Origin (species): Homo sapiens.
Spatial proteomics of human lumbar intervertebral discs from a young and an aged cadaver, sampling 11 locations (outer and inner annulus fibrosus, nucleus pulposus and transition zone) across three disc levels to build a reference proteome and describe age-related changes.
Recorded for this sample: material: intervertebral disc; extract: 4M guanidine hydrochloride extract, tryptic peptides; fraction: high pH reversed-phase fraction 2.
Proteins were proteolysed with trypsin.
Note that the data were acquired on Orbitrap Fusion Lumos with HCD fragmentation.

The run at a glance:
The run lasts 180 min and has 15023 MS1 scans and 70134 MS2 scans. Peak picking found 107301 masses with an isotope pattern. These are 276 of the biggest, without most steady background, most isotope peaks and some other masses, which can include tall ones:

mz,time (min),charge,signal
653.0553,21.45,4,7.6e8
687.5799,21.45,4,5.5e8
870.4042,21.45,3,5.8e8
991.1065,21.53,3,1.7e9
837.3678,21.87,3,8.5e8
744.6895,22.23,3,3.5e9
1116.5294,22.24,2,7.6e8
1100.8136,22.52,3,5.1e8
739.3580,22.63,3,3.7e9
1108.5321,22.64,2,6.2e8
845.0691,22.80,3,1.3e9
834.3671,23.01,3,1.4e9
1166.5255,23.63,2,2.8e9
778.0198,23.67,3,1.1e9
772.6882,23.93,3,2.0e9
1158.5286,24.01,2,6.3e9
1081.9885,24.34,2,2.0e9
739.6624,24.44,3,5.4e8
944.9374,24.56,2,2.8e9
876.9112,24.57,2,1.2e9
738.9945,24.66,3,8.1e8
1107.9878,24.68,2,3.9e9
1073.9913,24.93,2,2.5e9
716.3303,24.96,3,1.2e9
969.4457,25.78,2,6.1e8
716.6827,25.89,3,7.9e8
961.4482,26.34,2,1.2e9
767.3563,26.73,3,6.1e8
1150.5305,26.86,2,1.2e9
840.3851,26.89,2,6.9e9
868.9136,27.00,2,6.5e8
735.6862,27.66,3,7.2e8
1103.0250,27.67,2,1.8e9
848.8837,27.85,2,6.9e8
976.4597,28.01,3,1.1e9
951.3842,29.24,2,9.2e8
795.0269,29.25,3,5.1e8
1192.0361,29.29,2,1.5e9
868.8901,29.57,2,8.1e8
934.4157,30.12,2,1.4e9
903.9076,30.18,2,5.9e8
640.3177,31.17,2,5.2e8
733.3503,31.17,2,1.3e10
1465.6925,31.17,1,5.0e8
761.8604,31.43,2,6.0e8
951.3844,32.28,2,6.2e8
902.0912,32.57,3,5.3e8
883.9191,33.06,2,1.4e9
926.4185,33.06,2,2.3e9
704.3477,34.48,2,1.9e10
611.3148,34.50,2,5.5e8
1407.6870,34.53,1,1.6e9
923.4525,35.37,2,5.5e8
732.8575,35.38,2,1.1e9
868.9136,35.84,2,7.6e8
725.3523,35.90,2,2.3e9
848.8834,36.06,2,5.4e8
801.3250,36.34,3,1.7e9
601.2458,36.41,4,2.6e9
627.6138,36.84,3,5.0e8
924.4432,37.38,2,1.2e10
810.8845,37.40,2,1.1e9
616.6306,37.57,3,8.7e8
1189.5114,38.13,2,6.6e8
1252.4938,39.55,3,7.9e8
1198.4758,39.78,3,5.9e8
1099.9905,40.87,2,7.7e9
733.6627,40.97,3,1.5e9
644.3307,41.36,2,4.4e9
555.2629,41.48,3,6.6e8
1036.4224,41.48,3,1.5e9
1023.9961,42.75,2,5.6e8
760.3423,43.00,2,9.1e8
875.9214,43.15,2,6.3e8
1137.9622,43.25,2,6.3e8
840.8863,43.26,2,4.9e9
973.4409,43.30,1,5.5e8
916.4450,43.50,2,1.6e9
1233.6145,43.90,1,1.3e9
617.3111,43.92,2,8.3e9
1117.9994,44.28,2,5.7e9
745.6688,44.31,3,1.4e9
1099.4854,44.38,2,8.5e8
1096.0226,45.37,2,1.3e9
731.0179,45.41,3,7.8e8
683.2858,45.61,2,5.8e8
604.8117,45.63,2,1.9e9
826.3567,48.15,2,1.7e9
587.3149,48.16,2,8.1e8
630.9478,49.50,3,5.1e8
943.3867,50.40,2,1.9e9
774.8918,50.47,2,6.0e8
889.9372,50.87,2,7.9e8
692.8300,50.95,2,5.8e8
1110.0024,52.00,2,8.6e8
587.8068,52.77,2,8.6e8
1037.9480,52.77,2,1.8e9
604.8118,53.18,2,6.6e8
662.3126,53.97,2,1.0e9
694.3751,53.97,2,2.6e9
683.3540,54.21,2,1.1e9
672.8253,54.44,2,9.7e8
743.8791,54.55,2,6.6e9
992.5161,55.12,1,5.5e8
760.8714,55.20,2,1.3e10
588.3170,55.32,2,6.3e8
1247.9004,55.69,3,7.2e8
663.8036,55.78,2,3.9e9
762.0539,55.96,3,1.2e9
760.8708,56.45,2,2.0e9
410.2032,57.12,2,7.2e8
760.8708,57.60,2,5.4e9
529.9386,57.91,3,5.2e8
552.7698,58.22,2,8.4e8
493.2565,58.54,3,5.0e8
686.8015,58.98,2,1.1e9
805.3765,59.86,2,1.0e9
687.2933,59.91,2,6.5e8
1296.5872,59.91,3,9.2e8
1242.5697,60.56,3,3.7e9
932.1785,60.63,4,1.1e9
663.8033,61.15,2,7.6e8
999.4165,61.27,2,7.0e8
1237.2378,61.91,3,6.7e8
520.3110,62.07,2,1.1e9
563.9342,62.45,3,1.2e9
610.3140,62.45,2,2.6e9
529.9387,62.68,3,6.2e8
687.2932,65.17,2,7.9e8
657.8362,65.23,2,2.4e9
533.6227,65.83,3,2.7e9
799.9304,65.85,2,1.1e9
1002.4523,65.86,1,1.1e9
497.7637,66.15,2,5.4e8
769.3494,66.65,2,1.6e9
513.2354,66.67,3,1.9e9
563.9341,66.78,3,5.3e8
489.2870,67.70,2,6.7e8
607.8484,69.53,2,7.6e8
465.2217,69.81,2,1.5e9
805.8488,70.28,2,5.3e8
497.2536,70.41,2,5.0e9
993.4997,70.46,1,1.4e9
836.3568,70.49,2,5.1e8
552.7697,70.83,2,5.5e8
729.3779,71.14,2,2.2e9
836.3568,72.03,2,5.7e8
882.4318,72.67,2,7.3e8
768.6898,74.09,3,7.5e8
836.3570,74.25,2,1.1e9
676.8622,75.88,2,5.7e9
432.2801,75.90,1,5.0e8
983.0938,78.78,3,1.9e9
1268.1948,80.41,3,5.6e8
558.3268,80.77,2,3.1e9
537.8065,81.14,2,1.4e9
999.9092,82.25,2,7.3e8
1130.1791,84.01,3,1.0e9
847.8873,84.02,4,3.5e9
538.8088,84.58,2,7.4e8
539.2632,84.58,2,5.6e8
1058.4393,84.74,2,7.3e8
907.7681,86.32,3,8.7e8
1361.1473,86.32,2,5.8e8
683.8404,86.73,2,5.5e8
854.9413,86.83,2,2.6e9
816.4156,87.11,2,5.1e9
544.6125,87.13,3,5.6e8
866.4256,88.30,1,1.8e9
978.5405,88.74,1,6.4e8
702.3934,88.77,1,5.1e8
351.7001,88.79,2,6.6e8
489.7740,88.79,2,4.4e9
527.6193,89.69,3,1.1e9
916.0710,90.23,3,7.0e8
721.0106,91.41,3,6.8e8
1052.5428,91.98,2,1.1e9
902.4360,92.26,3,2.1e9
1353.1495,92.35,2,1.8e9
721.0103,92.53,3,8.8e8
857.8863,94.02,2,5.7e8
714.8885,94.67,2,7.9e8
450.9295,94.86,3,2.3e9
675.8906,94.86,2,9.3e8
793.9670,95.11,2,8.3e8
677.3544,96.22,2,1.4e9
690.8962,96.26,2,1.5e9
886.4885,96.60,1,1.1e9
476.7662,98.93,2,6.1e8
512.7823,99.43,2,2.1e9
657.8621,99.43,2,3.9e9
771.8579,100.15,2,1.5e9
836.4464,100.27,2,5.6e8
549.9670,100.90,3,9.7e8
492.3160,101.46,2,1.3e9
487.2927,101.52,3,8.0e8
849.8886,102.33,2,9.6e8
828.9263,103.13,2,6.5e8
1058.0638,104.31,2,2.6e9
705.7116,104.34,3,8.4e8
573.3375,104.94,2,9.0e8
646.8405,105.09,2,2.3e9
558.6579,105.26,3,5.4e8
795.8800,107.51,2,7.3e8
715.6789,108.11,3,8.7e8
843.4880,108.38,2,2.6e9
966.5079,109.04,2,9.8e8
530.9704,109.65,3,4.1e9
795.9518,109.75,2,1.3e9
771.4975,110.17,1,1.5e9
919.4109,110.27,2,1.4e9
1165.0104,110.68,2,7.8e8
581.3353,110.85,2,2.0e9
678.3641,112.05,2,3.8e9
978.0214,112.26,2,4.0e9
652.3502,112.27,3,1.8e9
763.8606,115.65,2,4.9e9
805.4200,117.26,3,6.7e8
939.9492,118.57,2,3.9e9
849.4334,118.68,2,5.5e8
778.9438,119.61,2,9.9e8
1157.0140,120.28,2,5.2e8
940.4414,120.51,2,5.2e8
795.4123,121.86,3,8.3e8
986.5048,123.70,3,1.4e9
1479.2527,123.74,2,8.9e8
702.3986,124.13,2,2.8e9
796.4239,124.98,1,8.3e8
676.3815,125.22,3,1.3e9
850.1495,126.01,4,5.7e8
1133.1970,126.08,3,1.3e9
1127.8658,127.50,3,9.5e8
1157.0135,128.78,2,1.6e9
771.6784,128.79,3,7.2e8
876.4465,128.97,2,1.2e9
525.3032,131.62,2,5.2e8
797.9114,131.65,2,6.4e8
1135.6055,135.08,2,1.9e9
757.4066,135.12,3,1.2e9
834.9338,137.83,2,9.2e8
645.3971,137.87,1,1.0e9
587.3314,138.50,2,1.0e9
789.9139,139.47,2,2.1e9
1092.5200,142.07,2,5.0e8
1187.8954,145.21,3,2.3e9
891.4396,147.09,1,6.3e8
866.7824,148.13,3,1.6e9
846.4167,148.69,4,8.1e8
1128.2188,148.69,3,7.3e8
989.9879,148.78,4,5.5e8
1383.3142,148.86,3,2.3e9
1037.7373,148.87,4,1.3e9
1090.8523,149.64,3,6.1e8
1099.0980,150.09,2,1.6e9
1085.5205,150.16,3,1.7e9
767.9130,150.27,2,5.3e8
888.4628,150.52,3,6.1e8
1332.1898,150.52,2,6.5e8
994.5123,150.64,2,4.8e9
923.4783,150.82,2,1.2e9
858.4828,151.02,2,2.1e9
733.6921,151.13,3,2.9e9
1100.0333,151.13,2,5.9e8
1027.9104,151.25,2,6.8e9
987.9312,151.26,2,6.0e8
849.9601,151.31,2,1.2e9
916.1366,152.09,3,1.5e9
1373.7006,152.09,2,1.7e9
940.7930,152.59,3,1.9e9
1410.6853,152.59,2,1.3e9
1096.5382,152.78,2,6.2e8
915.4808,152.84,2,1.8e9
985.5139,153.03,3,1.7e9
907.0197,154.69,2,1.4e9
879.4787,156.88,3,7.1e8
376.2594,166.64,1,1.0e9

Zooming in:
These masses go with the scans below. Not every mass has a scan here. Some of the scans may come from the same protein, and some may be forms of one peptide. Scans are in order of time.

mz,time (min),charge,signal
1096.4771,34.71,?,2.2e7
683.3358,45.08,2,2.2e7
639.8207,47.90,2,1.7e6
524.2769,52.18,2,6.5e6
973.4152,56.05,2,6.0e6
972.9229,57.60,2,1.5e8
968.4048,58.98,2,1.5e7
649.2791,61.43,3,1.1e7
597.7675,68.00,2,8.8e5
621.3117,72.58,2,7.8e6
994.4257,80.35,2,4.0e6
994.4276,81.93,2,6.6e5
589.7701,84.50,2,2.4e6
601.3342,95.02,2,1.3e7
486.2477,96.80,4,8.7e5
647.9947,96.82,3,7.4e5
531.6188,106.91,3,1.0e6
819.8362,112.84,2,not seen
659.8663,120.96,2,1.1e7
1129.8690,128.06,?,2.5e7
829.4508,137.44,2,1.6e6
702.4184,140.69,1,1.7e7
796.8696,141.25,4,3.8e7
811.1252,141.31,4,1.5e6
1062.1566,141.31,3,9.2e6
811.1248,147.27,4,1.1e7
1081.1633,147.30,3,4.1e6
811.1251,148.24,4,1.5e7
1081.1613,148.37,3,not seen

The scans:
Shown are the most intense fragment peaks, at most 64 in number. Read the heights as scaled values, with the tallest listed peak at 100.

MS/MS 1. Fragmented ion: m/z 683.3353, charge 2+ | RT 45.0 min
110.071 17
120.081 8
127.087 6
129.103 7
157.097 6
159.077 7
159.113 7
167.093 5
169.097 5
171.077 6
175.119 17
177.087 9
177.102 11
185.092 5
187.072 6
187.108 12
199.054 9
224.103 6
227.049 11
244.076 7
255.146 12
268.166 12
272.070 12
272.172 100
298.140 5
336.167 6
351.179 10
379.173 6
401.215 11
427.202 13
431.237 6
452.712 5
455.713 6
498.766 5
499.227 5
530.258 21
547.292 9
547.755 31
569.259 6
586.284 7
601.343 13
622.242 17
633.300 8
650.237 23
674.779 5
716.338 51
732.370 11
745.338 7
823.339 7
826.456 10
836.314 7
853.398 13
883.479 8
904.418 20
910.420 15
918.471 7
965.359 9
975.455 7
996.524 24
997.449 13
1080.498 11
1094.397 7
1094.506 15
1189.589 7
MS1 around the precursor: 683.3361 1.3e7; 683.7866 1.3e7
Putative IDs: {"VSVPTHPEAVGDAS": 0.80}
Protein: Versican core protein (VCAN, P13611), if the peptide is right
Assignments:
110.071,imm. H
159.077,y2-H2O
159.113,a2
169.097,b2-H2O
177.087,y2
187.108,b2
268.166,b3-H2O
745.338,y8
918.471,b9
1080.498,y11
1189.589,b12

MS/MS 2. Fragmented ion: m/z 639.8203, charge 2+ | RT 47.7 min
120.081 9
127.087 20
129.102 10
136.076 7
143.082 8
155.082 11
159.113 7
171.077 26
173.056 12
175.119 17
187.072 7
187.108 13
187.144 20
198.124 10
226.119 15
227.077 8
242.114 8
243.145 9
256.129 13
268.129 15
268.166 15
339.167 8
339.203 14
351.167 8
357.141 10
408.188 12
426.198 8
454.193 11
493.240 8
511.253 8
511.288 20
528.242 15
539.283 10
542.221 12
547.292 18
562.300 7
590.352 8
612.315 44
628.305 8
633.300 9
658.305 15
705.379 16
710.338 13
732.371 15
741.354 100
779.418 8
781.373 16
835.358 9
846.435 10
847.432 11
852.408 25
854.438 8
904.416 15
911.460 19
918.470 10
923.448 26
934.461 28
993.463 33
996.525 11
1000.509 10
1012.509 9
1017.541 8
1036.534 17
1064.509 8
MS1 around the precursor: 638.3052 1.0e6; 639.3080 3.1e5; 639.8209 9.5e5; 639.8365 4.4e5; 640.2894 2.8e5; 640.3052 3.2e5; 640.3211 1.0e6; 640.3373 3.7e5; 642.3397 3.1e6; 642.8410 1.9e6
Putative IDs: {"VSVPTHPEAVGDA": 0.90}
Protein: Versican core protein (VCAN, P13611)
Assignments:
159.113,a2
187.072,y2-H2O
187.108,b2
268.166,b3-H2O
658.305,y7
847.432,b8
918.470,b9
993.463,y10
1017.541,b10

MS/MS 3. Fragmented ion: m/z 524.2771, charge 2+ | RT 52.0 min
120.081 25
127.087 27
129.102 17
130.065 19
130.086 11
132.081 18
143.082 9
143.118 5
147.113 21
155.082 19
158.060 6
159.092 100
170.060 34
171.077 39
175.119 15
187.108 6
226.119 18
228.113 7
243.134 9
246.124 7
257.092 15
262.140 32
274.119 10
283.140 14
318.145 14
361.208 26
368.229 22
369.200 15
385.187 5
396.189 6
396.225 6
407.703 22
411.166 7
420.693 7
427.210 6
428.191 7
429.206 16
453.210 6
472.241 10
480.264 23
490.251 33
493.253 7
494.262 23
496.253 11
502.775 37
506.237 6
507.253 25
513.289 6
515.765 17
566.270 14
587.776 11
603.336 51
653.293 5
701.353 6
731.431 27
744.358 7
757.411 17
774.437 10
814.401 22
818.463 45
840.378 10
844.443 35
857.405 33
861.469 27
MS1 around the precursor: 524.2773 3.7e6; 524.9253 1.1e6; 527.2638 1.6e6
Putative IDs: {"WSK[Carbamyl]IEVDK": 0.90}
Protein: Versican core protein (VCAN, P13611)
Assignments:
129.102,y1-H2O
130.086,y1-NH3
147.113,y1
159.092,imm. W
246.124,a2
262.140,y2
274.119,b2
361.208,y3
427.210,b3-H2O
428.191,b3-NH3
472.241,y4-H2O
490.251,y4
515.765,parent-NH3 2+
603.336,y5
757.411,y6-NH3
774.437,y6
844.443,y7-NH3
861.469,y7

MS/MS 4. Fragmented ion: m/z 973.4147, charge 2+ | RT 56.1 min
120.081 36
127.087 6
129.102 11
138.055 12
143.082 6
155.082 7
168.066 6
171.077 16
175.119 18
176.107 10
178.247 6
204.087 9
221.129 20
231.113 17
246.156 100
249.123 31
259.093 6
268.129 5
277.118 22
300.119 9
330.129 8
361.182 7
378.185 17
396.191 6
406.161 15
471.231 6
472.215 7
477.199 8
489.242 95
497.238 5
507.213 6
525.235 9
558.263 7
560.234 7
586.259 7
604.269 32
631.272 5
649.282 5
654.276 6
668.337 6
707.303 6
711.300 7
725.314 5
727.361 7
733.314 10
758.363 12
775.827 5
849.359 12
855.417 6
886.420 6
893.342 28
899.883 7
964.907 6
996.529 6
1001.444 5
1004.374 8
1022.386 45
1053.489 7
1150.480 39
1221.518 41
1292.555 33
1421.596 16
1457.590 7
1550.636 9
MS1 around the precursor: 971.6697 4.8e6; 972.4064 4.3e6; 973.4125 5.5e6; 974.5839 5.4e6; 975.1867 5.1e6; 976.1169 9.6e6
Putative IDs: {"FTFEEAAKEC[Carbamidomethyl]EN[Deamidated]QDAR": 0.99}
Protein: Versican core protein (VCAN, P13611)
Assignments:
120.081,imm. F
143.082,AA internal
175.119,y1
221.129,a2
231.113,b2-H2O
246.156,y2
249.123,b2
259.093,EE internal
277.118,FE internal
330.129,EEA internal
361.182,y3
378.185,b3-H2O
396.191,b3
406.161,FEE internal
471.231,y4-H2O
472.215,y4-NH3
477.199,FEEA internal
489.242,y4
497.238,a4
525.235,b4
586.259,y5-H2O
604.269,y5
654.276,b5
707.303,b6-H2O
711.300,y12 2+
725.314,b6
733.314,y6
775.827,y13 2+
849.359,y14 2+
893.342,y7
899.883,y15 2+
964.907,parent-NH3 2+
1004.374,y8-H2O
1022.386,y8
1053.489,b9
1150.480,y9
1221.518,y10
1292.555,y11
1421.596,y12
1457.590,b12
1550.636,y13

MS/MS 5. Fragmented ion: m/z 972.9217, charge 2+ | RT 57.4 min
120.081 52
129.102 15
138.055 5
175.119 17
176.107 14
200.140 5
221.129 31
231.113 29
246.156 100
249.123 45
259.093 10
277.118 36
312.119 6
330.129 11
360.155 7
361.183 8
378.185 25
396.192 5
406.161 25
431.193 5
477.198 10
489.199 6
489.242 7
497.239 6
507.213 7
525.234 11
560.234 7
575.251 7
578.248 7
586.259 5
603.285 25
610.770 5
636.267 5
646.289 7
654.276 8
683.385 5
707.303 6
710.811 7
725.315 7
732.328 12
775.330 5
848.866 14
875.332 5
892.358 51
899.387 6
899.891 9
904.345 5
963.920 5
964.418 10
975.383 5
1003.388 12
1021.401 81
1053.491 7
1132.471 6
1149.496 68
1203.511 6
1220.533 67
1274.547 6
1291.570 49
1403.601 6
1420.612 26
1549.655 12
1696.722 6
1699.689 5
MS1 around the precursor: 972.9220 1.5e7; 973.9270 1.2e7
Against scan 4, this peptide measures about 0.99 Da lighter. Recurring here: that scan's b4, b5, b6, b9, y1, y2, y3 and y4. Shifted by that mass: that scan's y5 to 603.285, y6 to 732.328, y7 to 892.358, y8 to 1021.401, y9 to 1149.496.
Putative IDs: {"FTFEEAAKEC[Carbamidomethyl]ENQDAR": 0.99}
Protein: Versican core protein (VCAN, P13611)
Assignments:
120.081,imm. F
175.119,y1
200.140,AK internal
221.129,a2
231.113,b2-H2O
246.156,y2
249.123,b2
259.093,EE internal
277.118,FE internal
312.119,EEA-H2O internal
330.129,EEA internal
361.183,y3
378.185,b3-H2O
396.192,b3
406.161,FEE internal
477.198,FEEA internal
489.242,y4
497.239,a4
507.213,TFEE internal
525.234,b4
575.251,y9 2+
586.259,y5-NH3
603.285,y5
610.770,y10 2+
636.267,b5-H2O
646.289,y11 2+
654.276,b5
707.303,b6-H2O
710.811,y12 2+
725.315,b6
732.328,y6
775.330,y13 2+
848.866,y14 2+
875.332,y7-NH3
892.358,y7
899.387,y15 2+
899.891,y15 2+ 13C
963.920,parent-H2O 2+
964.418,parent-NH3 2+
1003.388,y8-H2O
1021.401,y8
1053.491,b9
1132.471,y9-NH3
1149.496,y9
1203.511,y10-NH3
1220.533,y10
1274.547,y11-NH3
1291.570,y11
1420.612,y12
1549.655,y13
1696.722,y14
1699.689,b14

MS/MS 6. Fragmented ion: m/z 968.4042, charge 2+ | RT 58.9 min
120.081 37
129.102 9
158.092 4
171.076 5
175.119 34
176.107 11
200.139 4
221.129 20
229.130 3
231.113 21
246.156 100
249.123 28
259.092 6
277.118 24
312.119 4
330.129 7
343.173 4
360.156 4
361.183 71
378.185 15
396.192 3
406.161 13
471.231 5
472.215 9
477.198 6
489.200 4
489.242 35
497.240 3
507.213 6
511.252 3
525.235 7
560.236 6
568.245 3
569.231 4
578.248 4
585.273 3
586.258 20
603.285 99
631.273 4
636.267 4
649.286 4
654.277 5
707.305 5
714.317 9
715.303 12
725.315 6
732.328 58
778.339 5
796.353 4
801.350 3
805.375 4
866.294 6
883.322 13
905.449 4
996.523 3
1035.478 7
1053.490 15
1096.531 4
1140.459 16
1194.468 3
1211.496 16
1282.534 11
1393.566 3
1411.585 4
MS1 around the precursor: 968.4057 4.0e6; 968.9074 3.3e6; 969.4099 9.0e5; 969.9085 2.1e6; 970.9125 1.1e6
Relative to scan 5, this peptide measures about 9.04 Da lighter. Recurring here: that scan's b6, b9, y1, y2, y3, y4, y5 and y6. Shifted by that mass: scan 5's y7 to 883.322, y9 to 1140.459, y10 to 1211.496, y11 to 1282.534, y12 to 1411.585.
Putative IDs: {"FTFEEAAKEC[Trioxidation]ENQDAR": 0.90}
Protein: Versican core protein (VCAN, P13611)
Assignments:
120.081,imm. F
158.092,y1-NH3
175.119,y1
200.139,AK internal
221.129,a2
229.130,y2-NH3
231.113,b2-H2O
246.156,y2
249.123,b2
259.092,EE internal
277.118,FE internal
312.119,EEA-H2O internal
330.129,EEA internal
343.173,y3-H2O
361.183,y3
378.185,b3-H2O
396.192,b3
406.161,FEE internal
471.231,y4-H2O
472.215,y4-NH3
477.198,FEEA internal
489.242,y4
497.240,a4
525.235,b4
585.273,y5-H2O
586.258,y5-NH3
603.285,y5
636.267,b5-H2O
654.277,b5
707.305,b6-H2O
714.317,y6-H2O
715.303,y6-NH3
725.315,b6
732.328,y6
778.339,b7-H2O
796.353,b7
866.294,y7-NH3
883.322,y7
1035.478,b9-H2O
1053.490,b9
1140.459,y9
1194.468,y10-NH3
1211.496,y10
1282.534,y11
1393.566,y12-H2O
1411.585,y12

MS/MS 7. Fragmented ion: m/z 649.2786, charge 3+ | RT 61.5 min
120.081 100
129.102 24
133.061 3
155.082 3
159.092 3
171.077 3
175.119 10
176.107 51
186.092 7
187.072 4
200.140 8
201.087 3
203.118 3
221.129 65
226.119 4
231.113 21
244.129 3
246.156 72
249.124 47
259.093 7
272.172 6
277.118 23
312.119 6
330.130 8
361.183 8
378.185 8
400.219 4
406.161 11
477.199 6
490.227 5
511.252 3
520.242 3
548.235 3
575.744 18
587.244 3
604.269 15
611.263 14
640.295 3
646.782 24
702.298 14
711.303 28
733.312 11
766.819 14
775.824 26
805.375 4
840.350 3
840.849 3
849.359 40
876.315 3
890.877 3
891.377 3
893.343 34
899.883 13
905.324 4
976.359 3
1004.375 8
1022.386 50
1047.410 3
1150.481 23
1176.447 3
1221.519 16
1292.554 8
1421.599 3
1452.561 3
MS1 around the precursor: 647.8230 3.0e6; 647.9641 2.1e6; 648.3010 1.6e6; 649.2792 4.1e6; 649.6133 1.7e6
The same neutral mass as scan 4, at another charge, but 5 min later. A modification may sit on another residue here, which would move the fragments between the two sites. Shared peaks include scan 4's y9, y10, y11, y12, y12 2+, y13 2+, y14 2+ and y15 2+.
Putative IDs: {"FTFEEAAKEC[Carbamidomethyl]ENQ[Deamidated]DAR": 0.95}
Protein: Versican core protein (VCAN, P13611)
Assignments:
120.081,imm. F
175.119,y1
187.072,DA internal
200.140,AK internal
201.087,EA internal
221.129,a2
231.113,b2-H2O
246.156,y2
249.124,b2
259.093,EE internal
277.118,FE internal
312.119,EEA-H2O internal
330.130,EEA internal
361.183,y3
378.185,b3-H2O
400.219,EAAK internal
406.161,FEE internal
477.199,FEEA internal
490.227,y4
575.744,y9 2+
587.244,y5-NH3
604.269,y5
611.263,y10 2+
646.782,y11 2+
702.298,y12-H2O 2+
711.303,y12 2+
733.312,y6
766.819,y13-H2O 2+
775.824,y13 2+
840.350,y14-H2O 2+
840.849,y14-NH3 2+
849.359,y14 2+
876.315,y7-NH3
890.877,y15-H2O 2+
891.377,y15-NH3 2+
893.343,y7
899.883,y15 2+
1004.375,y8-H2O
1022.386,y8
1150.481,y9
1221.519,y10
1292.554,y11
1421.599,y12

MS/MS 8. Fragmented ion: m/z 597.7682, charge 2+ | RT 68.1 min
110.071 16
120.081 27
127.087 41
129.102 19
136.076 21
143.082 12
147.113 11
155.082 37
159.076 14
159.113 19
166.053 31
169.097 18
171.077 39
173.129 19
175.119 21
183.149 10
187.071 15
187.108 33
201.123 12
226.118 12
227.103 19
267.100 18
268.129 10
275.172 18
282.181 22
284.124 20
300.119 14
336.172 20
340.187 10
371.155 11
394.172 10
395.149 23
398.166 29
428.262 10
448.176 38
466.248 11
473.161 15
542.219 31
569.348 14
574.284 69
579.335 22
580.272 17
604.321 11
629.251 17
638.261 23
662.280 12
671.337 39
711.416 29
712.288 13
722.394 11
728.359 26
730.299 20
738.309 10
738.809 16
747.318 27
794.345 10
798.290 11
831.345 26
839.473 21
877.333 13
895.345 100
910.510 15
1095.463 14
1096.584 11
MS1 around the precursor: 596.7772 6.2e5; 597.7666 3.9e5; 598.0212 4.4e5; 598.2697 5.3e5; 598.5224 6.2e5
Putative IDs: {"VSLPC[Carbamidomethyl]HFSTM[Oxidation]": 0.99}
Protein: Versican core protein (VCAN, P13611)
Assignments:
110.071,imm. H
120.081,imm. F
159.113,a2
166.053,y1
169.097,b2-H2O
187.108,b2
267.100,y2
282.181,b3-H2O
395.149,PC[Carbamidomethyl]H internal
448.176,y7 2+
542.219,PC[Carbamidomethyl]HF internal
629.251,PC[Carbamidomethyl]HFS internal
638.261,y5
730.299,PC[Carbamidomethyl]HFST internal
798.290,y6
831.345,y7-CH4SO
877.333,y7-H2O
895.345,y7
1095.463,y9

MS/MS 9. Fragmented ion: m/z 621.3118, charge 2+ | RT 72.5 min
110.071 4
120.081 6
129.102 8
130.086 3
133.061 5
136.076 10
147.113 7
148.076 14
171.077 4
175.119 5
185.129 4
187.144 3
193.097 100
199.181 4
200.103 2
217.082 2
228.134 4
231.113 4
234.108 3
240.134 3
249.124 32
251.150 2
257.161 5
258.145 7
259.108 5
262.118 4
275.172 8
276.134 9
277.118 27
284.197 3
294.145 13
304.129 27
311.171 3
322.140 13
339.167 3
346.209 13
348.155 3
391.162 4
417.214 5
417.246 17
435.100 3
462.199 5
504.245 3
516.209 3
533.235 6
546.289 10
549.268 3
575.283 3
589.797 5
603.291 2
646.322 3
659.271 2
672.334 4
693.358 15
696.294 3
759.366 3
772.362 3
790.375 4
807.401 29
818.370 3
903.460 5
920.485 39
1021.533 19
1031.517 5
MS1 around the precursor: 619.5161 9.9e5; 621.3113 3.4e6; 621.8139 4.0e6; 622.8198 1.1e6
Putative IDs: {"[Carbamidomethyl]-YTLNFEAAQK": 0.80}
Protein: Versican core protein (VCAN, P13611), if the peptide is right
Assignments:
120.081,imm. F
129.102,y1-H2O
130.086,y1-NH3
136.076,imm. Y
147.113,y1
193.097,a1
200.103,AQ internal
228.134,LN internal
249.124,FE-CO internal
257.161,y2-H2O
258.145,y2-NH3
259.108,FE-H2O internal
262.118,NF internal
275.172,y2
277.118,FE internal
294.145,a2
304.129,b2-H2O
322.140,b2
346.209,y3
348.155,FEA internal
391.162,NFE internal
417.214,b3-H2O
417.246,y4
462.199,NFEA internal
504.245,LNFE internal
546.289,y5
549.268,b4
693.358,y6
790.375,y7-NH3
807.401,y7
903.460,y8-NH3
920.485,y8
1021.533,y9

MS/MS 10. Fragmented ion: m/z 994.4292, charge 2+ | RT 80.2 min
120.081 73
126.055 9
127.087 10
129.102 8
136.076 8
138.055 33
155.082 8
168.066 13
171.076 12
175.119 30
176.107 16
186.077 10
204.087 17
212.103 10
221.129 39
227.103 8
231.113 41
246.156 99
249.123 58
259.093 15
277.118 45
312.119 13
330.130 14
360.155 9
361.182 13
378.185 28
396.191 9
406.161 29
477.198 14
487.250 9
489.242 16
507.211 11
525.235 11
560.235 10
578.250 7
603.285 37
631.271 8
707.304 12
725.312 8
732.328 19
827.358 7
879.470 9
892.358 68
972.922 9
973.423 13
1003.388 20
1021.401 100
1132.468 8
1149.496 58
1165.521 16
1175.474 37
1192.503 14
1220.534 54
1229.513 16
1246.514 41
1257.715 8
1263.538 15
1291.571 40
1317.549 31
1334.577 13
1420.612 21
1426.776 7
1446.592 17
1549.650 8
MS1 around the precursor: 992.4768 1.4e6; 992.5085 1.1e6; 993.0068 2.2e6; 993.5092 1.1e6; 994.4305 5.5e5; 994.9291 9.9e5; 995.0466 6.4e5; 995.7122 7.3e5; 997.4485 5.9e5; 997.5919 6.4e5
Against scan 5, the neutral mass is about 43.02 Da heavier. Recurring here: that scan's y1, y2, y3, y4, y5, y6, y7 and y8. Shifted by that mass: scan 5's y9 to 1192.503, y10 to 1263.538, y11 to 1334.577.
Putative IDs: {"FTFEEAAK[Carbamyl]EC[Carbamidomethyl]ENQDAR": 0.90}
Protein: Versican core protein (VCAN, P13611)
Assignments:
120.081,imm. F
175.119,y1
221.129,a2
231.113,b2-H2O
246.156,y2
249.123,b2
259.093,EE internal
277.118,FE internal
312.119,EEA-H2O internal
330.130,EEA internal
361.182,y3
378.185,b3-H2O
396.191,b3
406.161,FEE internal
477.198,FEEA internal
489.242,y4
507.211,TFEE internal
525.235,b4
603.285,y5
707.304,b6-H2O
725.312,b6
732.328,y6
892.358,y7
1003.388,y8-H2O
1021.401,y8
1175.474,y9-NH3
1192.503,y9
1246.514,y10-NH3
1263.538,y10
1317.549,y11-NH3
1334.577,y11
1446.592,y12-NH3

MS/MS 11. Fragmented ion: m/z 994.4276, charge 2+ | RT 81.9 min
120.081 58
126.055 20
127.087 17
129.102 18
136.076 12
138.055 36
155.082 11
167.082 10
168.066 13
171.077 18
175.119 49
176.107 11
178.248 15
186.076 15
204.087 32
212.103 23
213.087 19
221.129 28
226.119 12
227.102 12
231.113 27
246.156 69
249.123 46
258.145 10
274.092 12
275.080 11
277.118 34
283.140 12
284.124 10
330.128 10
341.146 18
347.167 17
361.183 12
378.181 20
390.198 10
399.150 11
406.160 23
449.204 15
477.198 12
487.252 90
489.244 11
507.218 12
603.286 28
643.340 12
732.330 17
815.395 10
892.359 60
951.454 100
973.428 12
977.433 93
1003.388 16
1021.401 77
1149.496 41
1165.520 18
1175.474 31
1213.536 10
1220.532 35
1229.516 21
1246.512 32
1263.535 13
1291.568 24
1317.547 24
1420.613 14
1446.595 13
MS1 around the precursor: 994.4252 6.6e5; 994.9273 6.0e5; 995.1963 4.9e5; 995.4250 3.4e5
Putative IDs: unidentified

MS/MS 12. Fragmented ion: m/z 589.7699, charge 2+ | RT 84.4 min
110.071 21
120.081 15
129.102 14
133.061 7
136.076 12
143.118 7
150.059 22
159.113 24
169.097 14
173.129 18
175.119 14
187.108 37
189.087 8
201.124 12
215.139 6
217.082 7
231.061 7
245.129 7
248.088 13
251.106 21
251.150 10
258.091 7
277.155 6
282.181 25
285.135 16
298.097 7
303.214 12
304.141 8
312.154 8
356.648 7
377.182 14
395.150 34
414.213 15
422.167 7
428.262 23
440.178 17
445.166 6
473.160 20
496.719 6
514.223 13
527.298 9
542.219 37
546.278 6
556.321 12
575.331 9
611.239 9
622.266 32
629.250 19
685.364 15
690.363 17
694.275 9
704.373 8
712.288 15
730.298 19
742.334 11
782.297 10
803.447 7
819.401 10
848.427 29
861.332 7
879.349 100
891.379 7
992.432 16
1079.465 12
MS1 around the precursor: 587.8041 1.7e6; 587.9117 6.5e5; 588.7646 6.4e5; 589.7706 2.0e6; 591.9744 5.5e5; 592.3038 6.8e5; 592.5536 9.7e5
Against scan 8, this peptide measures about 16.00 Da lighter. Recurring here: that scan's b2. Moved by the same mass: scan 8's y1 to 150.059, y2 to 251.106, y5 to 622.266, y6 to 782.297, y7 to 879.349.
Putative IDs: {"VSLPC[Carbamidomethyl]HFSTM": 0.99}
Protein: Versican core protein (VCAN, P13611)
Assignments:
110.071,imm. H
120.081,imm. F
150.059,y1
159.113,a2
169.097,b2-H2O
187.108,b2
251.106,y2
282.181,b3-H2O
395.150,PC[Carbamidomethyl]H internal
440.178,y7 2+
445.166,C[Carbamidomethyl]HF internal
496.719,y8 2+
542.219,PC[Carbamidomethyl]HF internal
622.266,y5
629.250,PC[Carbamidomethyl]HFS internal
730.298,PC[Carbamidomethyl]HFST internal
782.297,y6
861.332,y7-H2O
879.349,y7
992.432,y8
1079.465,y9

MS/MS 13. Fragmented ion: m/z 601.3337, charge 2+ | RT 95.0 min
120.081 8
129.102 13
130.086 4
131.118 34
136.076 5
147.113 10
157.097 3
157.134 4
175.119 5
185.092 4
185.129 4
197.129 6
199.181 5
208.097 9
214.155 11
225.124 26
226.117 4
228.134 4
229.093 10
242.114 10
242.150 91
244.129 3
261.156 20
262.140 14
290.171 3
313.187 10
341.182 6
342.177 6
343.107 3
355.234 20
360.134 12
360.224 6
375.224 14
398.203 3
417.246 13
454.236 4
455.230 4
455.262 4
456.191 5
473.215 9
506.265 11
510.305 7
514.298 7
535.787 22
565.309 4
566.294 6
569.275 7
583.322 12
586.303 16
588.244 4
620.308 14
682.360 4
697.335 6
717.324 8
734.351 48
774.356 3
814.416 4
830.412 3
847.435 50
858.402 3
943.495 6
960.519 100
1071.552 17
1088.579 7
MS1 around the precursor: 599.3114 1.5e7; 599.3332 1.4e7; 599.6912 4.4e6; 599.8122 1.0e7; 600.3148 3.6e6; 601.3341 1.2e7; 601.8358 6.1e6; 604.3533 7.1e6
Putative IDs: {"IQLINNMLDK": 0.99}
Protein: Phosphoglycerate kinase 1 (PGK1, P00558)
Assignments:
129.102,y1-H2O
130.086,y1-NH3
147.113,y1
214.155,a2
225.124,b2-NH3
228.134,IN internal
229.093,NN internal
242.150,b2
244.129,y2-H2O
262.140,y2
342.177,INN internal
355.234,b3
360.134,NNM internal
375.224,y3
455.262,LINN internal
473.215,INNM internal
506.265,y4
535.787,y9-H2O 2+
620.308,y5
717.324,y6-NH3
734.351,y6
830.412,y7-NH3
847.435,y7
943.495,y8-NH3
960.519,y8
1071.552,y9-NH3
1088.579,y9

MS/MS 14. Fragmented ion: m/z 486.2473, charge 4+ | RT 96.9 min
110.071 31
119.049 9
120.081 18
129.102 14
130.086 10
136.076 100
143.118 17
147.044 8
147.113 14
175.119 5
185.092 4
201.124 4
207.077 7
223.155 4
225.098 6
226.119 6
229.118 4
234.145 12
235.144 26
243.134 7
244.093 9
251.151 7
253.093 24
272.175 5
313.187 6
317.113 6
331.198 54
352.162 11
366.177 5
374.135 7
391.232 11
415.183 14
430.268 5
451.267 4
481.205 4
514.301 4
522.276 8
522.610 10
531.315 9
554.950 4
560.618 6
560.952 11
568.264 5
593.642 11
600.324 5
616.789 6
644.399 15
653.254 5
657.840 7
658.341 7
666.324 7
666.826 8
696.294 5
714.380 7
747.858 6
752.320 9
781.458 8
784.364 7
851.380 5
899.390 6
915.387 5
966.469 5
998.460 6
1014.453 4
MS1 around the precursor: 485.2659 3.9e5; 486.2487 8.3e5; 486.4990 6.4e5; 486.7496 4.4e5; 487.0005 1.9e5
Putative IDs: {"YVDHLDGDVFHLTVPSK": 0.99}
Protein: Versican core protein (VCAN, P13611)
Assignments:
110.071,imm. H
120.081,imm. F
129.102,y1-H2O
130.086,y1-NH3
136.076,imm. Y
147.113,y1
185.092,PS internal
201.124,TV internal
223.155,HL-CO internal
225.098,DH-CO internal
229.118,LD internal
234.145,y2
235.144,a2
251.151,HL internal
253.093,DH internal
313.187,y3-H2O
331.198,y3
352.162,VDH internal
366.177,DHL internal
391.232,y7 2+
430.268,y4
451.267,HLTV internal
481.205,DHLD internal
514.301,y9 2+
522.276,y14 3+
522.610,y14 3+ 13C
531.315,y5
560.618,y15 3+
560.952,y15 3+ 13C
593.642,y16 3+
600.324,y11 2+
644.399,y6
657.840,y12 2+
658.341,y12 2+ 13C
714.380,y13 2+
747.858,b13-H2O 2+
781.458,y7
915.387,b8
1014.453,b9

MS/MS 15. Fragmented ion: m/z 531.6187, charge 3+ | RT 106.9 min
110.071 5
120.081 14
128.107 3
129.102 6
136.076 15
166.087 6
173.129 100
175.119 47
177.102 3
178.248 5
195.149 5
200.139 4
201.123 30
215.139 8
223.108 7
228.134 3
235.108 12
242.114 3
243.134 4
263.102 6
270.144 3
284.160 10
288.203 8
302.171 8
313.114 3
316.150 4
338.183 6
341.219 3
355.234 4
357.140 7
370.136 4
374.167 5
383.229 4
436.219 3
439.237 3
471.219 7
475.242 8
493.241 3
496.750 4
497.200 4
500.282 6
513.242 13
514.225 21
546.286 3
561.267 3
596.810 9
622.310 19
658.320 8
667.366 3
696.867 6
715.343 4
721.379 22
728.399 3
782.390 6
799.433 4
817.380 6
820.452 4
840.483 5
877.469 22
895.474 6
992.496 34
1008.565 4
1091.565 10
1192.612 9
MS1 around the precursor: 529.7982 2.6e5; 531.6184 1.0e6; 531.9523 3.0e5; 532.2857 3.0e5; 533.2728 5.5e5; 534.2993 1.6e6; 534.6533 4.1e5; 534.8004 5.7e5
Putative IDs: {"TVSLTVDGVVFHYR": 0.99}
Protein: Versican core protein (VCAN, P13611)
Assignments:
110.071,imm. H
120.081,imm. F
136.076,imm. Y
173.129,a2
175.119,y1
201.123,b2
215.139,LT internal
270.144,b3-H2O
284.160,SLT-H2O internal
302.171,SLT internal
316.150,TVD internal
338.183,y2
383.229,b4-H2O
439.237,y7 2+
475.242,y3
496.750,y8 2+
546.286,y9 2+
596.810,y10 2+
622.310,y4
696.867,y12 2+
721.379,y5
820.452,y6
877.469,y7
992.496,y8
1091.565,y9
1192.612,y10

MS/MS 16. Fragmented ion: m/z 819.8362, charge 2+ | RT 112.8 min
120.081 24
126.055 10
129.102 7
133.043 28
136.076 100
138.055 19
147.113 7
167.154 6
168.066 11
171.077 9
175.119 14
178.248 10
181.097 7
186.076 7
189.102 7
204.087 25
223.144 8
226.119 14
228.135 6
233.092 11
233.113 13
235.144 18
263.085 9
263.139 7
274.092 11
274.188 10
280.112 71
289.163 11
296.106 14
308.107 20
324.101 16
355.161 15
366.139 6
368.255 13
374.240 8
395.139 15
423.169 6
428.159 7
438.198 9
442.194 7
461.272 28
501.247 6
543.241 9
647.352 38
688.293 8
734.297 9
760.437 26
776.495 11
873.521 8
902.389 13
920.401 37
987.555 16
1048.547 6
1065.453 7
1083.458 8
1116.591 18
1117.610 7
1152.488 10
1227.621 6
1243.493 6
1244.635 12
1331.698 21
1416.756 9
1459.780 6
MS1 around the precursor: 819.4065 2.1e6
Putative IDs: {"SPQETYDVYC[Carbamidomethyl]YVD": 0.90}
Protein: Versican core protein (VCAN, P13611)
Assignments:
133.043,imm. C(cam)
136.076,imm. Y
233.113,y2
355.161,PQE internal
423.169,VYC[Carbamidomethyl] internal
442.194,b4
543.241,b5
688.293,b6-H2O
734.297,PQETYD internal
902.389,b8-H2O
920.401,b8
1065.453,b9-H2O
1083.458,b9
1243.493,b10

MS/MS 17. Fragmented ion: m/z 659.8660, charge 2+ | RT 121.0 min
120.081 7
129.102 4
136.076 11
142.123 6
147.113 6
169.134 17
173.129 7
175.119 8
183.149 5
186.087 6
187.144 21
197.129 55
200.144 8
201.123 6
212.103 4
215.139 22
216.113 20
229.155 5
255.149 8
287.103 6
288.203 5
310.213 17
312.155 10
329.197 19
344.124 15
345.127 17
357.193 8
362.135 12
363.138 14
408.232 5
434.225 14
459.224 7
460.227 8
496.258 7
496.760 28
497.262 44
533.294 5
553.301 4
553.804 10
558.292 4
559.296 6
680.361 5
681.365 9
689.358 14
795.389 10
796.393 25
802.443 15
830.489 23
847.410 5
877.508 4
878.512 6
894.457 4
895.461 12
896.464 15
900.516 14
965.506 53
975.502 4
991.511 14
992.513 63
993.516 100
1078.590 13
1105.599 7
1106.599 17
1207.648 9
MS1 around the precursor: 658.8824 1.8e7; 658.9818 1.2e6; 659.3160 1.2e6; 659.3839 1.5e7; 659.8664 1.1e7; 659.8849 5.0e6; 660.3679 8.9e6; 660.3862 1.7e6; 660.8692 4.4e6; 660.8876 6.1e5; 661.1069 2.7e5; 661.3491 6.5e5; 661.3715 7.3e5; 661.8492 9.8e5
Putative IDs: {"ITLPVDFVTADK": 0.99}
Protein: Phosphoglycerate kinase 1 (PGK1, P00558)
Assignments:
120.081,imm. F
129.102,y1-H2O
147.113,y1
187.144,a2
197.129,b2-H2O
215.139,b2
310.213,b3-H2O
312.155,PVD internal
434.225,y4
459.224,PVDF internal
496.258,y9 2+
533.294,y5
558.292,PVDFV internal
680.361,y6
795.389,y7
894.457,y8
991.511,y9

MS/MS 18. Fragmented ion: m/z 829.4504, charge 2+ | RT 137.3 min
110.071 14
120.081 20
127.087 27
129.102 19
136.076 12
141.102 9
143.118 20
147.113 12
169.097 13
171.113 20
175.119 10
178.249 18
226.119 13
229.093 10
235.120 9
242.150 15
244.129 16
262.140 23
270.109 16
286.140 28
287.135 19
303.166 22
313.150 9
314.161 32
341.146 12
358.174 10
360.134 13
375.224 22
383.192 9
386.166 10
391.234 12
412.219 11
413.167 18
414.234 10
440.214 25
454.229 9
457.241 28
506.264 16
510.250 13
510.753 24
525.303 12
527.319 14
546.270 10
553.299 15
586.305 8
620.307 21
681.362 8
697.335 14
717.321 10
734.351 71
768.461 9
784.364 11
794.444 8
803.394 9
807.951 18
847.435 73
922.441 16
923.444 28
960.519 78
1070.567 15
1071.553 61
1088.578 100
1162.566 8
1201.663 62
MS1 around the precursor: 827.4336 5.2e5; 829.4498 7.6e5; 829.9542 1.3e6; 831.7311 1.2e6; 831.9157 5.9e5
Relative to scan 13, this peptide measures about 456.23 Da heavier. Recurring here: scan 13's y2, y3, y4, y5, y6, y7, y8 and y9.
Putative IDs: {"VADK[Carbamyl]IQLINNMLDK": 0.90}
Protein: Phosphoglycerate kinase 1 (PGK1, P00558)
Assignments:
129.102,y1-H2O
143.118,a2
147.113,y1
171.113,b2
229.093,NN internal
242.150,IQ internal
244.129,y2-H2O
262.140,y2
286.140,b3
287.135,DK[Carbamyl] internal
358.174,ADK[Carbamyl] internal
360.134,NNM internal
375.224,y3
440.214,b4-NH3
457.241,b4
506.264,y4
553.299,b5-NH3
620.307,y5
681.362,b6-NH3
717.321,y6-NH3
734.351,y6
794.444,b7-NH3
847.435,y7
960.519,y8
1070.567,y9-H2O
1071.553,y9-NH3
1088.578,y9
1201.663,y10

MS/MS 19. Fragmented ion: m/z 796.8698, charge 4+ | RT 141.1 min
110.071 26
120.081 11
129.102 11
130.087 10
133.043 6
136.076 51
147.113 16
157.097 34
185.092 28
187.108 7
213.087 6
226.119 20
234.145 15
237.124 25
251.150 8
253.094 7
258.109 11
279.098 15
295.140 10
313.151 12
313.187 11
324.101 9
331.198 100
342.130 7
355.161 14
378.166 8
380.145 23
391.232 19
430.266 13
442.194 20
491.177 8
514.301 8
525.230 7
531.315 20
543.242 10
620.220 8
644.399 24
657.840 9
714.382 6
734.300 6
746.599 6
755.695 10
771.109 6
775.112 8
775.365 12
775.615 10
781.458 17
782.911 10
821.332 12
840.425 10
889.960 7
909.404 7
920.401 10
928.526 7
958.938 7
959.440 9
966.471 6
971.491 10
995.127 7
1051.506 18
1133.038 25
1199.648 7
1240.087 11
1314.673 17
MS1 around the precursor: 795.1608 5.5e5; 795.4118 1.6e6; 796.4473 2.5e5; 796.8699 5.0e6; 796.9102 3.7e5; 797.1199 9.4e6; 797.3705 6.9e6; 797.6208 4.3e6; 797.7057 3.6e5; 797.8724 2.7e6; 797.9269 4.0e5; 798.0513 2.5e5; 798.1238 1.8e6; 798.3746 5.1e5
Compared with scan 14, the neutral mass is about 1242.49 Da heavier. Shared peaks include scan 14's y4, y5, y6, y7, y7 2+, y9 2+, y12 2+ and y13 2+.
Putative IDs: {"SPQETYDVYC[Carbamidomethyl]YVDHLDGDVFHLTVPSK": 0.99}
Protein: Versican core protein (VCAN, P13611)
Assignments:
110.071,imm. H
120.081,imm. F
129.102,y1-H2O
130.087,y1-NH3
133.043,imm. C(cam)
136.076,imm. Y
147.113,y1
157.097,a2
185.092,b2
226.119,PQ internal
234.145,y2
251.150,HL internal
253.094,DH internal
258.109,QE internal
279.098,YD internal
295.140,b3-H2O
313.151,b3
313.187,y3-H2O
324.101,YC[Carbamidomethyl] internal
331.198,y3
355.161,PQE internal
378.166,YDV internal
380.145,TYD internal
391.232,y7 2+
430.266,y4
442.194,b4
514.301,y9 2+
525.230,b5-H2O
531.315,y5
543.242,b5
644.399,y6
657.840,y12 2+
714.382,y13 2+
734.300,PQETYD internal
755.695,y19 3+
775.112,y26 4+
775.365,y26 4+ 13C
775.615,y26 4+ 13C2
781.458,y7
782.911,y14 2+
821.332,b7
840.425,y15 2+
889.960,y16 2+
920.401,b8
928.526,y8
971.491,y17 2+
1051.506,y18 2+
1133.038,y19 2+
1199.648,y11
1240.087,y21 2+
1314.673,y12

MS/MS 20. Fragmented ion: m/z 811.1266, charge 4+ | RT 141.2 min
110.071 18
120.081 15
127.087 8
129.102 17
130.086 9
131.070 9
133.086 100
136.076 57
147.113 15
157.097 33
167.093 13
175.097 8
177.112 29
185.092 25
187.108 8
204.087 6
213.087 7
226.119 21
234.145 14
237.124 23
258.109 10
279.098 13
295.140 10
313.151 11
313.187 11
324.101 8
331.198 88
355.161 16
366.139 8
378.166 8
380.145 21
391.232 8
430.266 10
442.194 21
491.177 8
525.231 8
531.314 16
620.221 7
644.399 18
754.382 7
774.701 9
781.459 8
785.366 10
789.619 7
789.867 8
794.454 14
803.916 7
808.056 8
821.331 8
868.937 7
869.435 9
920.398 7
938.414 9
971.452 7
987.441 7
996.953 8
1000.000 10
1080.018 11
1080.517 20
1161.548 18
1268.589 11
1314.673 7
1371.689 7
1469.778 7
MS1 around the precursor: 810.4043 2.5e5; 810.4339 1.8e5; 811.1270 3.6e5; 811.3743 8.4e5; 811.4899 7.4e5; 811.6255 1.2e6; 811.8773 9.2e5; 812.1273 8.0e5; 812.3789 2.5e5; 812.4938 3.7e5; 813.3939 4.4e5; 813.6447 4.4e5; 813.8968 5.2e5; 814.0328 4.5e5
Against scan 19, the neutral mass is about 57.03 Da heavier. Shared peaks include scan 19's y2, y3, y4, y5, y6, y7, y7 2+ and y12. Moved by the same mass, divided by the ion's charge: that scan's y15 2+ to 868.937, y17 2+ to 1000.000, y18 2+ to 1080.018, y19 2+ to 1161.548, y19 3+ to 774.701.
Putative IDs: {"SPQETYDVYC[Carbamidomethyl]YVDH[Carbamidomethyl]LDGDVFHLTVPSK": 0.60}
Protein: Versican core protein (VCAN, P13611), if the peptide is right
Assignments:
110.071,imm. H
120.081,imm. F
129.102,y1-H2O
130.086,y1-NH3
136.076,imm. Y
147.113,y1
157.097,a2
185.092,b2
226.119,PQ internal
234.145,y2
258.109,QE internal
279.098,YD internal
295.140,b3-H2O
313.151,b3
313.187,y3-H2O
324.101,YC[Carbamidomethyl] internal
331.198,y3
355.161,PQE internal
378.166,YDV internal
380.145,TYD internal
391.232,y7 2+
430.266,y4
442.194,b4
525.231,b5-H2O
531.314,y5
644.399,y6
774.701,y19 3+
781.459,y7
821.331,b7
868.937,y15 2+
869.435,y15 2+ 13C
920.398,b8
1000.000,y17 2+
1080.018,y18 2+
1080.517,y18 2+ 13C
1161.548,y19 2+
1268.589,y21 2+
1314.673,y12

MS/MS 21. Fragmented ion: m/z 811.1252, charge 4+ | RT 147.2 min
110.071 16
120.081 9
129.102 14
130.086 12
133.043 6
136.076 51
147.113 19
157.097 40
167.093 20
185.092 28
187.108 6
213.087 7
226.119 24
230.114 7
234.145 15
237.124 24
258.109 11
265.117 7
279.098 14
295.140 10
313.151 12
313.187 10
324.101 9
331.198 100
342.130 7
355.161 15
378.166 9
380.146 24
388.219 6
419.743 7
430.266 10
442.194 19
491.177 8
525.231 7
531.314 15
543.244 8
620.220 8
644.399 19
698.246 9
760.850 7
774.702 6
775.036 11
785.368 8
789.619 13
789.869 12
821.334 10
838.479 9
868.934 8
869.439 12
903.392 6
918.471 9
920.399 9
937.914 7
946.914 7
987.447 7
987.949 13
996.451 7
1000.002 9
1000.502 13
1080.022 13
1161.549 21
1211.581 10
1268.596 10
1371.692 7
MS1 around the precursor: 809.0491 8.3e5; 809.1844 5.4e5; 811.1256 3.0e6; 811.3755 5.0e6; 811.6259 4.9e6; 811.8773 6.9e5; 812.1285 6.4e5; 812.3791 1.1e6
Compared with scan 19, the neutral mass is about 57.02 Da heavier. The peaks in common include that scan's b7, b8, y1, y2, y3, y4, y5 and y6. Moved by the same mass, divided by the ion's charge: that scan's y7 to 838.479, y7 2+ to 419.743, y12 to 1371.692, y15 2+ to 868.934, y16 2+ to 918.471.
Putative IDs: {"SPQETYDVYC[Carbamidomethyl]YVDHLDGDVFH[Carbamidomethyl]LTVPSK": 0.90}
Protein: Versican core protein (VCAN, P13611)
Assignments:
110.071,imm. H
120.081,imm. F
129.102,y1-H2O
130.086,y1-NH3
133.043,imm. C(cam)
136.076,imm. Y
147.113,y1
157.097,a2
185.092,b2
226.119,PQ internal
230.114,QE-CO internal
234.145,y2
237.124,TY-CO internal
258.109,QE internal
265.117,TY internal
279.098,YD internal
295.140,b3-H2O
313.151,b3
313.187,y3-H2O
324.101,YC[Carbamidomethyl] internal
331.198,y3
355.161,PQE internal
378.166,YDV internal
380.146,TYD internal
419.743,y7 2+
430.266,y4
442.194,b4
525.231,b5-H2O
531.314,y5
543.244,b5
644.399,y6
774.702,y19 3+
775.036,y19 3+ 13C
821.334,b7
838.479,y7
868.934,y15 2+
869.439,y15 2+ 13C
918.471,y16 2+
920.399,b8
1000.002,y17 2+
1000.502,y17 2+ 13C
1080.022,y18 2+
1161.549,y19 2+
1268.596,y21 2+
1371.692,y12

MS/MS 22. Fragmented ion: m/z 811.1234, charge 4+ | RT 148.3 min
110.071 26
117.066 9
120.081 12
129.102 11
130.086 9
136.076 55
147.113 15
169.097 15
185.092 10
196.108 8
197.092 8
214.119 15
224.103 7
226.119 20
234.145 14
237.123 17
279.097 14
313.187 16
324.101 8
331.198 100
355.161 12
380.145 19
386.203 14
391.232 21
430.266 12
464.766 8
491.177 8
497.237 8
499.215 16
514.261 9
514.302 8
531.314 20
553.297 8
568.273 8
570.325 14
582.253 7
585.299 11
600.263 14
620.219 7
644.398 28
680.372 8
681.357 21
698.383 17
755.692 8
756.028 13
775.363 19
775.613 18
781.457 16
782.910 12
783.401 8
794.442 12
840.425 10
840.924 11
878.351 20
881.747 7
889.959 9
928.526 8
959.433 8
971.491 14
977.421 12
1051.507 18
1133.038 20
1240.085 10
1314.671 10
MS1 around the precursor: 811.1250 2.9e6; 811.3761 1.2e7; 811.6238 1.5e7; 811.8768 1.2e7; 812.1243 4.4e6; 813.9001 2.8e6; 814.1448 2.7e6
The same precursor as scan 21. A modification may sit on another residue here, which would move the fragments between the two sites. Recurring here: that scan's y1, y2, y3, y4, y5 and y6.
Putative IDs: {"[Carbamidomethyl]-SPQETYDVYC[Carbamidomethyl]YVDHLDGDVFHLTVPSK": 0.70}
Protein: Versican core protein (VCAN, P13611), if the peptide is right
Assignments:
110.071,imm. H
117.066,a1
120.081,imm. F
129.102,y1-H2O
130.086,y1-NH3
136.076,imm. Y
147.113,y1
185.092,PS internal
214.119,a2
224.103,b2-H2O
226.119,PQ internal
234.145,y2
279.097,YD internal
313.187,y3-H2O
324.101,YC[Carbamidomethyl] internal
331.198,y3
355.161,PQE internal
380.145,TYD internal
391.232,y7 2+
430.266,y4
464.766,y8 2+
499.215,b4
514.302,y9 2+
531.314,y5
582.253,b5-H2O
600.263,b5
644.398,y6
755.692,y19 3+
756.028,y19 3+ 13C
781.457,y7
782.910,y14 2+
840.425,y15 2+
840.924,y15 2+ 13C
878.351,b7
889.959,y16 2+
928.526,y8
971.491,y17 2+
977.421,b8
1051.507,y18 2+
1133.038,y19 2+
1240.085,y21 2+
1314.671,y12

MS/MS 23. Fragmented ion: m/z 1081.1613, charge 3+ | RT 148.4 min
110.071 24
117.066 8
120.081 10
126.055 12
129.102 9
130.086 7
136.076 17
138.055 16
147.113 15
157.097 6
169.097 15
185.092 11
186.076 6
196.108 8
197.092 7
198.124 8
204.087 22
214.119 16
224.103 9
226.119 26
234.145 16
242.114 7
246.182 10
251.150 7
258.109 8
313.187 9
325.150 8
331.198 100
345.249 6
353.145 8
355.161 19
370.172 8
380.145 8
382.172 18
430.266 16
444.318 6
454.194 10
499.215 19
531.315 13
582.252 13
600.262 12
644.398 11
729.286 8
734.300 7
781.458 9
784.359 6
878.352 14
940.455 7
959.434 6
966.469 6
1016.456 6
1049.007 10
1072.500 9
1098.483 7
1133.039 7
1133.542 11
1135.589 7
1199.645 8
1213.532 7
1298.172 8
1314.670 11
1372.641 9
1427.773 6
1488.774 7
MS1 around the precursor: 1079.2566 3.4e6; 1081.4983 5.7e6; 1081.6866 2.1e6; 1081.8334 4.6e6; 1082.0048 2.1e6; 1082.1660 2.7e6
The same neutral mass as scan 21, at another charge. A modification may sit on another residue here, which would move the fragments between the two sites. The peaks in common include that scan's y1, y2, y3, y4, y5 and y6.
Putative IDs: {"[Carbamidomethyl]-SPQETYDVYC[Carbamidomethyl]YVDHLDGDVFHLTVPSK": 0.75}
Protein: Versican core protein (VCAN, P13611), if the peptide is right
Assignments:
110.071,imm. H
117.066,a1
120.081,imm. F
129.102,y1-H2O
130.086,y1-NH3
136.076,imm. Y
147.113,y1
157.097,y3-H2O 2+
185.092,PS internal
198.124,PQ-CO internal
214.119,a2
224.103,b2-H2O
226.119,PQ internal
234.145,y2
242.114,b2
251.150,HL internal
258.109,QE internal
313.187,y3-H2O
331.198,y3
353.145,b3-NH3
355.161,PQE internal
370.172,b3
380.145,TYD internal
430.266,y4
499.215,b4
531.315,y5
582.252,b5-H2O
600.262,b5
644.398,y6
734.300,PQETYD internal
781.458,y7
878.352,b7
1133.039,y19 2+
1133.542,y19 2+ 13C
1199.645,y11
1314.670,y12

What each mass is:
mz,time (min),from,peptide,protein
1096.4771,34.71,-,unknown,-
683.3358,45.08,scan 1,VSVPTHPEAVGDAS (uncertain),"VCAN, if the peptide is right"
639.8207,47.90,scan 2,VSVPTHPEAVGDA,VCAN
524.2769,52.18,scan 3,WSK[Carbamyl]IEVDK,VCAN
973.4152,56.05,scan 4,FTFEEAAKEC[Carbamidomethyl]EN[Deamidated]QDAR,VCAN
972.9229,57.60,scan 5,FTFEEAAKEC[Carbamidomethyl]ENQDAR,VCAN
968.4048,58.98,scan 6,FTFEEAAKEC[Trioxidation]ENQDAR,VCAN
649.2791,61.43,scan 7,FTFEEAAKEC[Carbamidomethyl]ENQ[Deamidated]DAR,VCAN
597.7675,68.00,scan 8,VSLPC[Carbamidomethyl]HFSTM[Oxidation],VCAN
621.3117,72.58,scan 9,[Carbamidomethyl]-YTLNFEAAQK (uncertain),"VCAN, if the peptide is right"
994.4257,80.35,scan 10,FTFEEAAK[Carbamyl]EC[Carbamidomethyl]ENQDAR,VCAN
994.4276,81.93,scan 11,unknown,-
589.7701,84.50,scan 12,VSLPC[Carbamidomethyl]HFSTM,VCAN
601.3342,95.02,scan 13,IQLINNMLDK,PGK1
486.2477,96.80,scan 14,YVDHLDGDVFHLTVPSK,VCAN
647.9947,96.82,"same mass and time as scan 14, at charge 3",YVDHLDGDVFHLTVPSK,VCAN
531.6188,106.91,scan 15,TVSLTVDGVVFHYR,VCAN
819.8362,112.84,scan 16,SPQETYDVYC[Carbamidomethyl]YVD,VCAN
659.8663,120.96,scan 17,ITLPVDFVTADK,PGK1
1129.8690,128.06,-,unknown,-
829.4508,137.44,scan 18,VADK[Carbamyl]IQLINNMLDK,PGK1
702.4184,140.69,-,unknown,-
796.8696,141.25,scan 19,SPQETYDVYC[Carbamidomethyl]YVDHLDGDVFHLTVPSK,VCAN
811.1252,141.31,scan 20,SPQETYDVYC[Carbamidomethyl]YVDH[Carbamidomethyl]LDGDVFHLTVPSK (uncertain),"VCAN, if the peptide is right"
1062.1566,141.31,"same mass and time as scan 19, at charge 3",SPQETYDVYC[Carbamidomethyl]YVDHLDGDVFHLTVPSK,VCAN
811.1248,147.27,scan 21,SPQETYDVYC[Carbamidomethyl]YVDHLDGDVFH[Carbamidomethyl]LTVPSK,VCAN
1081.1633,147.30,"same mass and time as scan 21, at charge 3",SPQETYDVYC[Carbamidomethyl]YVDHLDGDVFH[Carbamidomethyl]LTVPSK,VCAN
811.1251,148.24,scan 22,[Carbamidomethyl]-SPQETYDVYC[Carbamidomethyl]YVDHLDGDVFHLTVPSK (uncertain),"VCAN, if the peptide is right"
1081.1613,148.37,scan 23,[Carbamidomethyl]-SPQETYDVYC[Carbamidomethyl]YVDHLDGDVFHLTVPSK (uncertain),"VCAN, if the peptide is right"

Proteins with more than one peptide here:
- Scans 2, 3, 4, 5, 6, 7, 8, 10, 12, 14, 15, 16, 19 and 21: 8 peptides of Versican core protein (VCAN, P13611). These scans cover residues 40-49, 66-73, 101-113, 142-155 and 234-276 of its 3396 residues. Scans 1, 9, 20, 22 and 23 may belong here too.
- Scans 13, 17 and 18: 3 peptides of Phosphoglycerate kinase 1 (PGK1, P00558). These scans cover residues 217-230 and 280-291 of its 417 residues.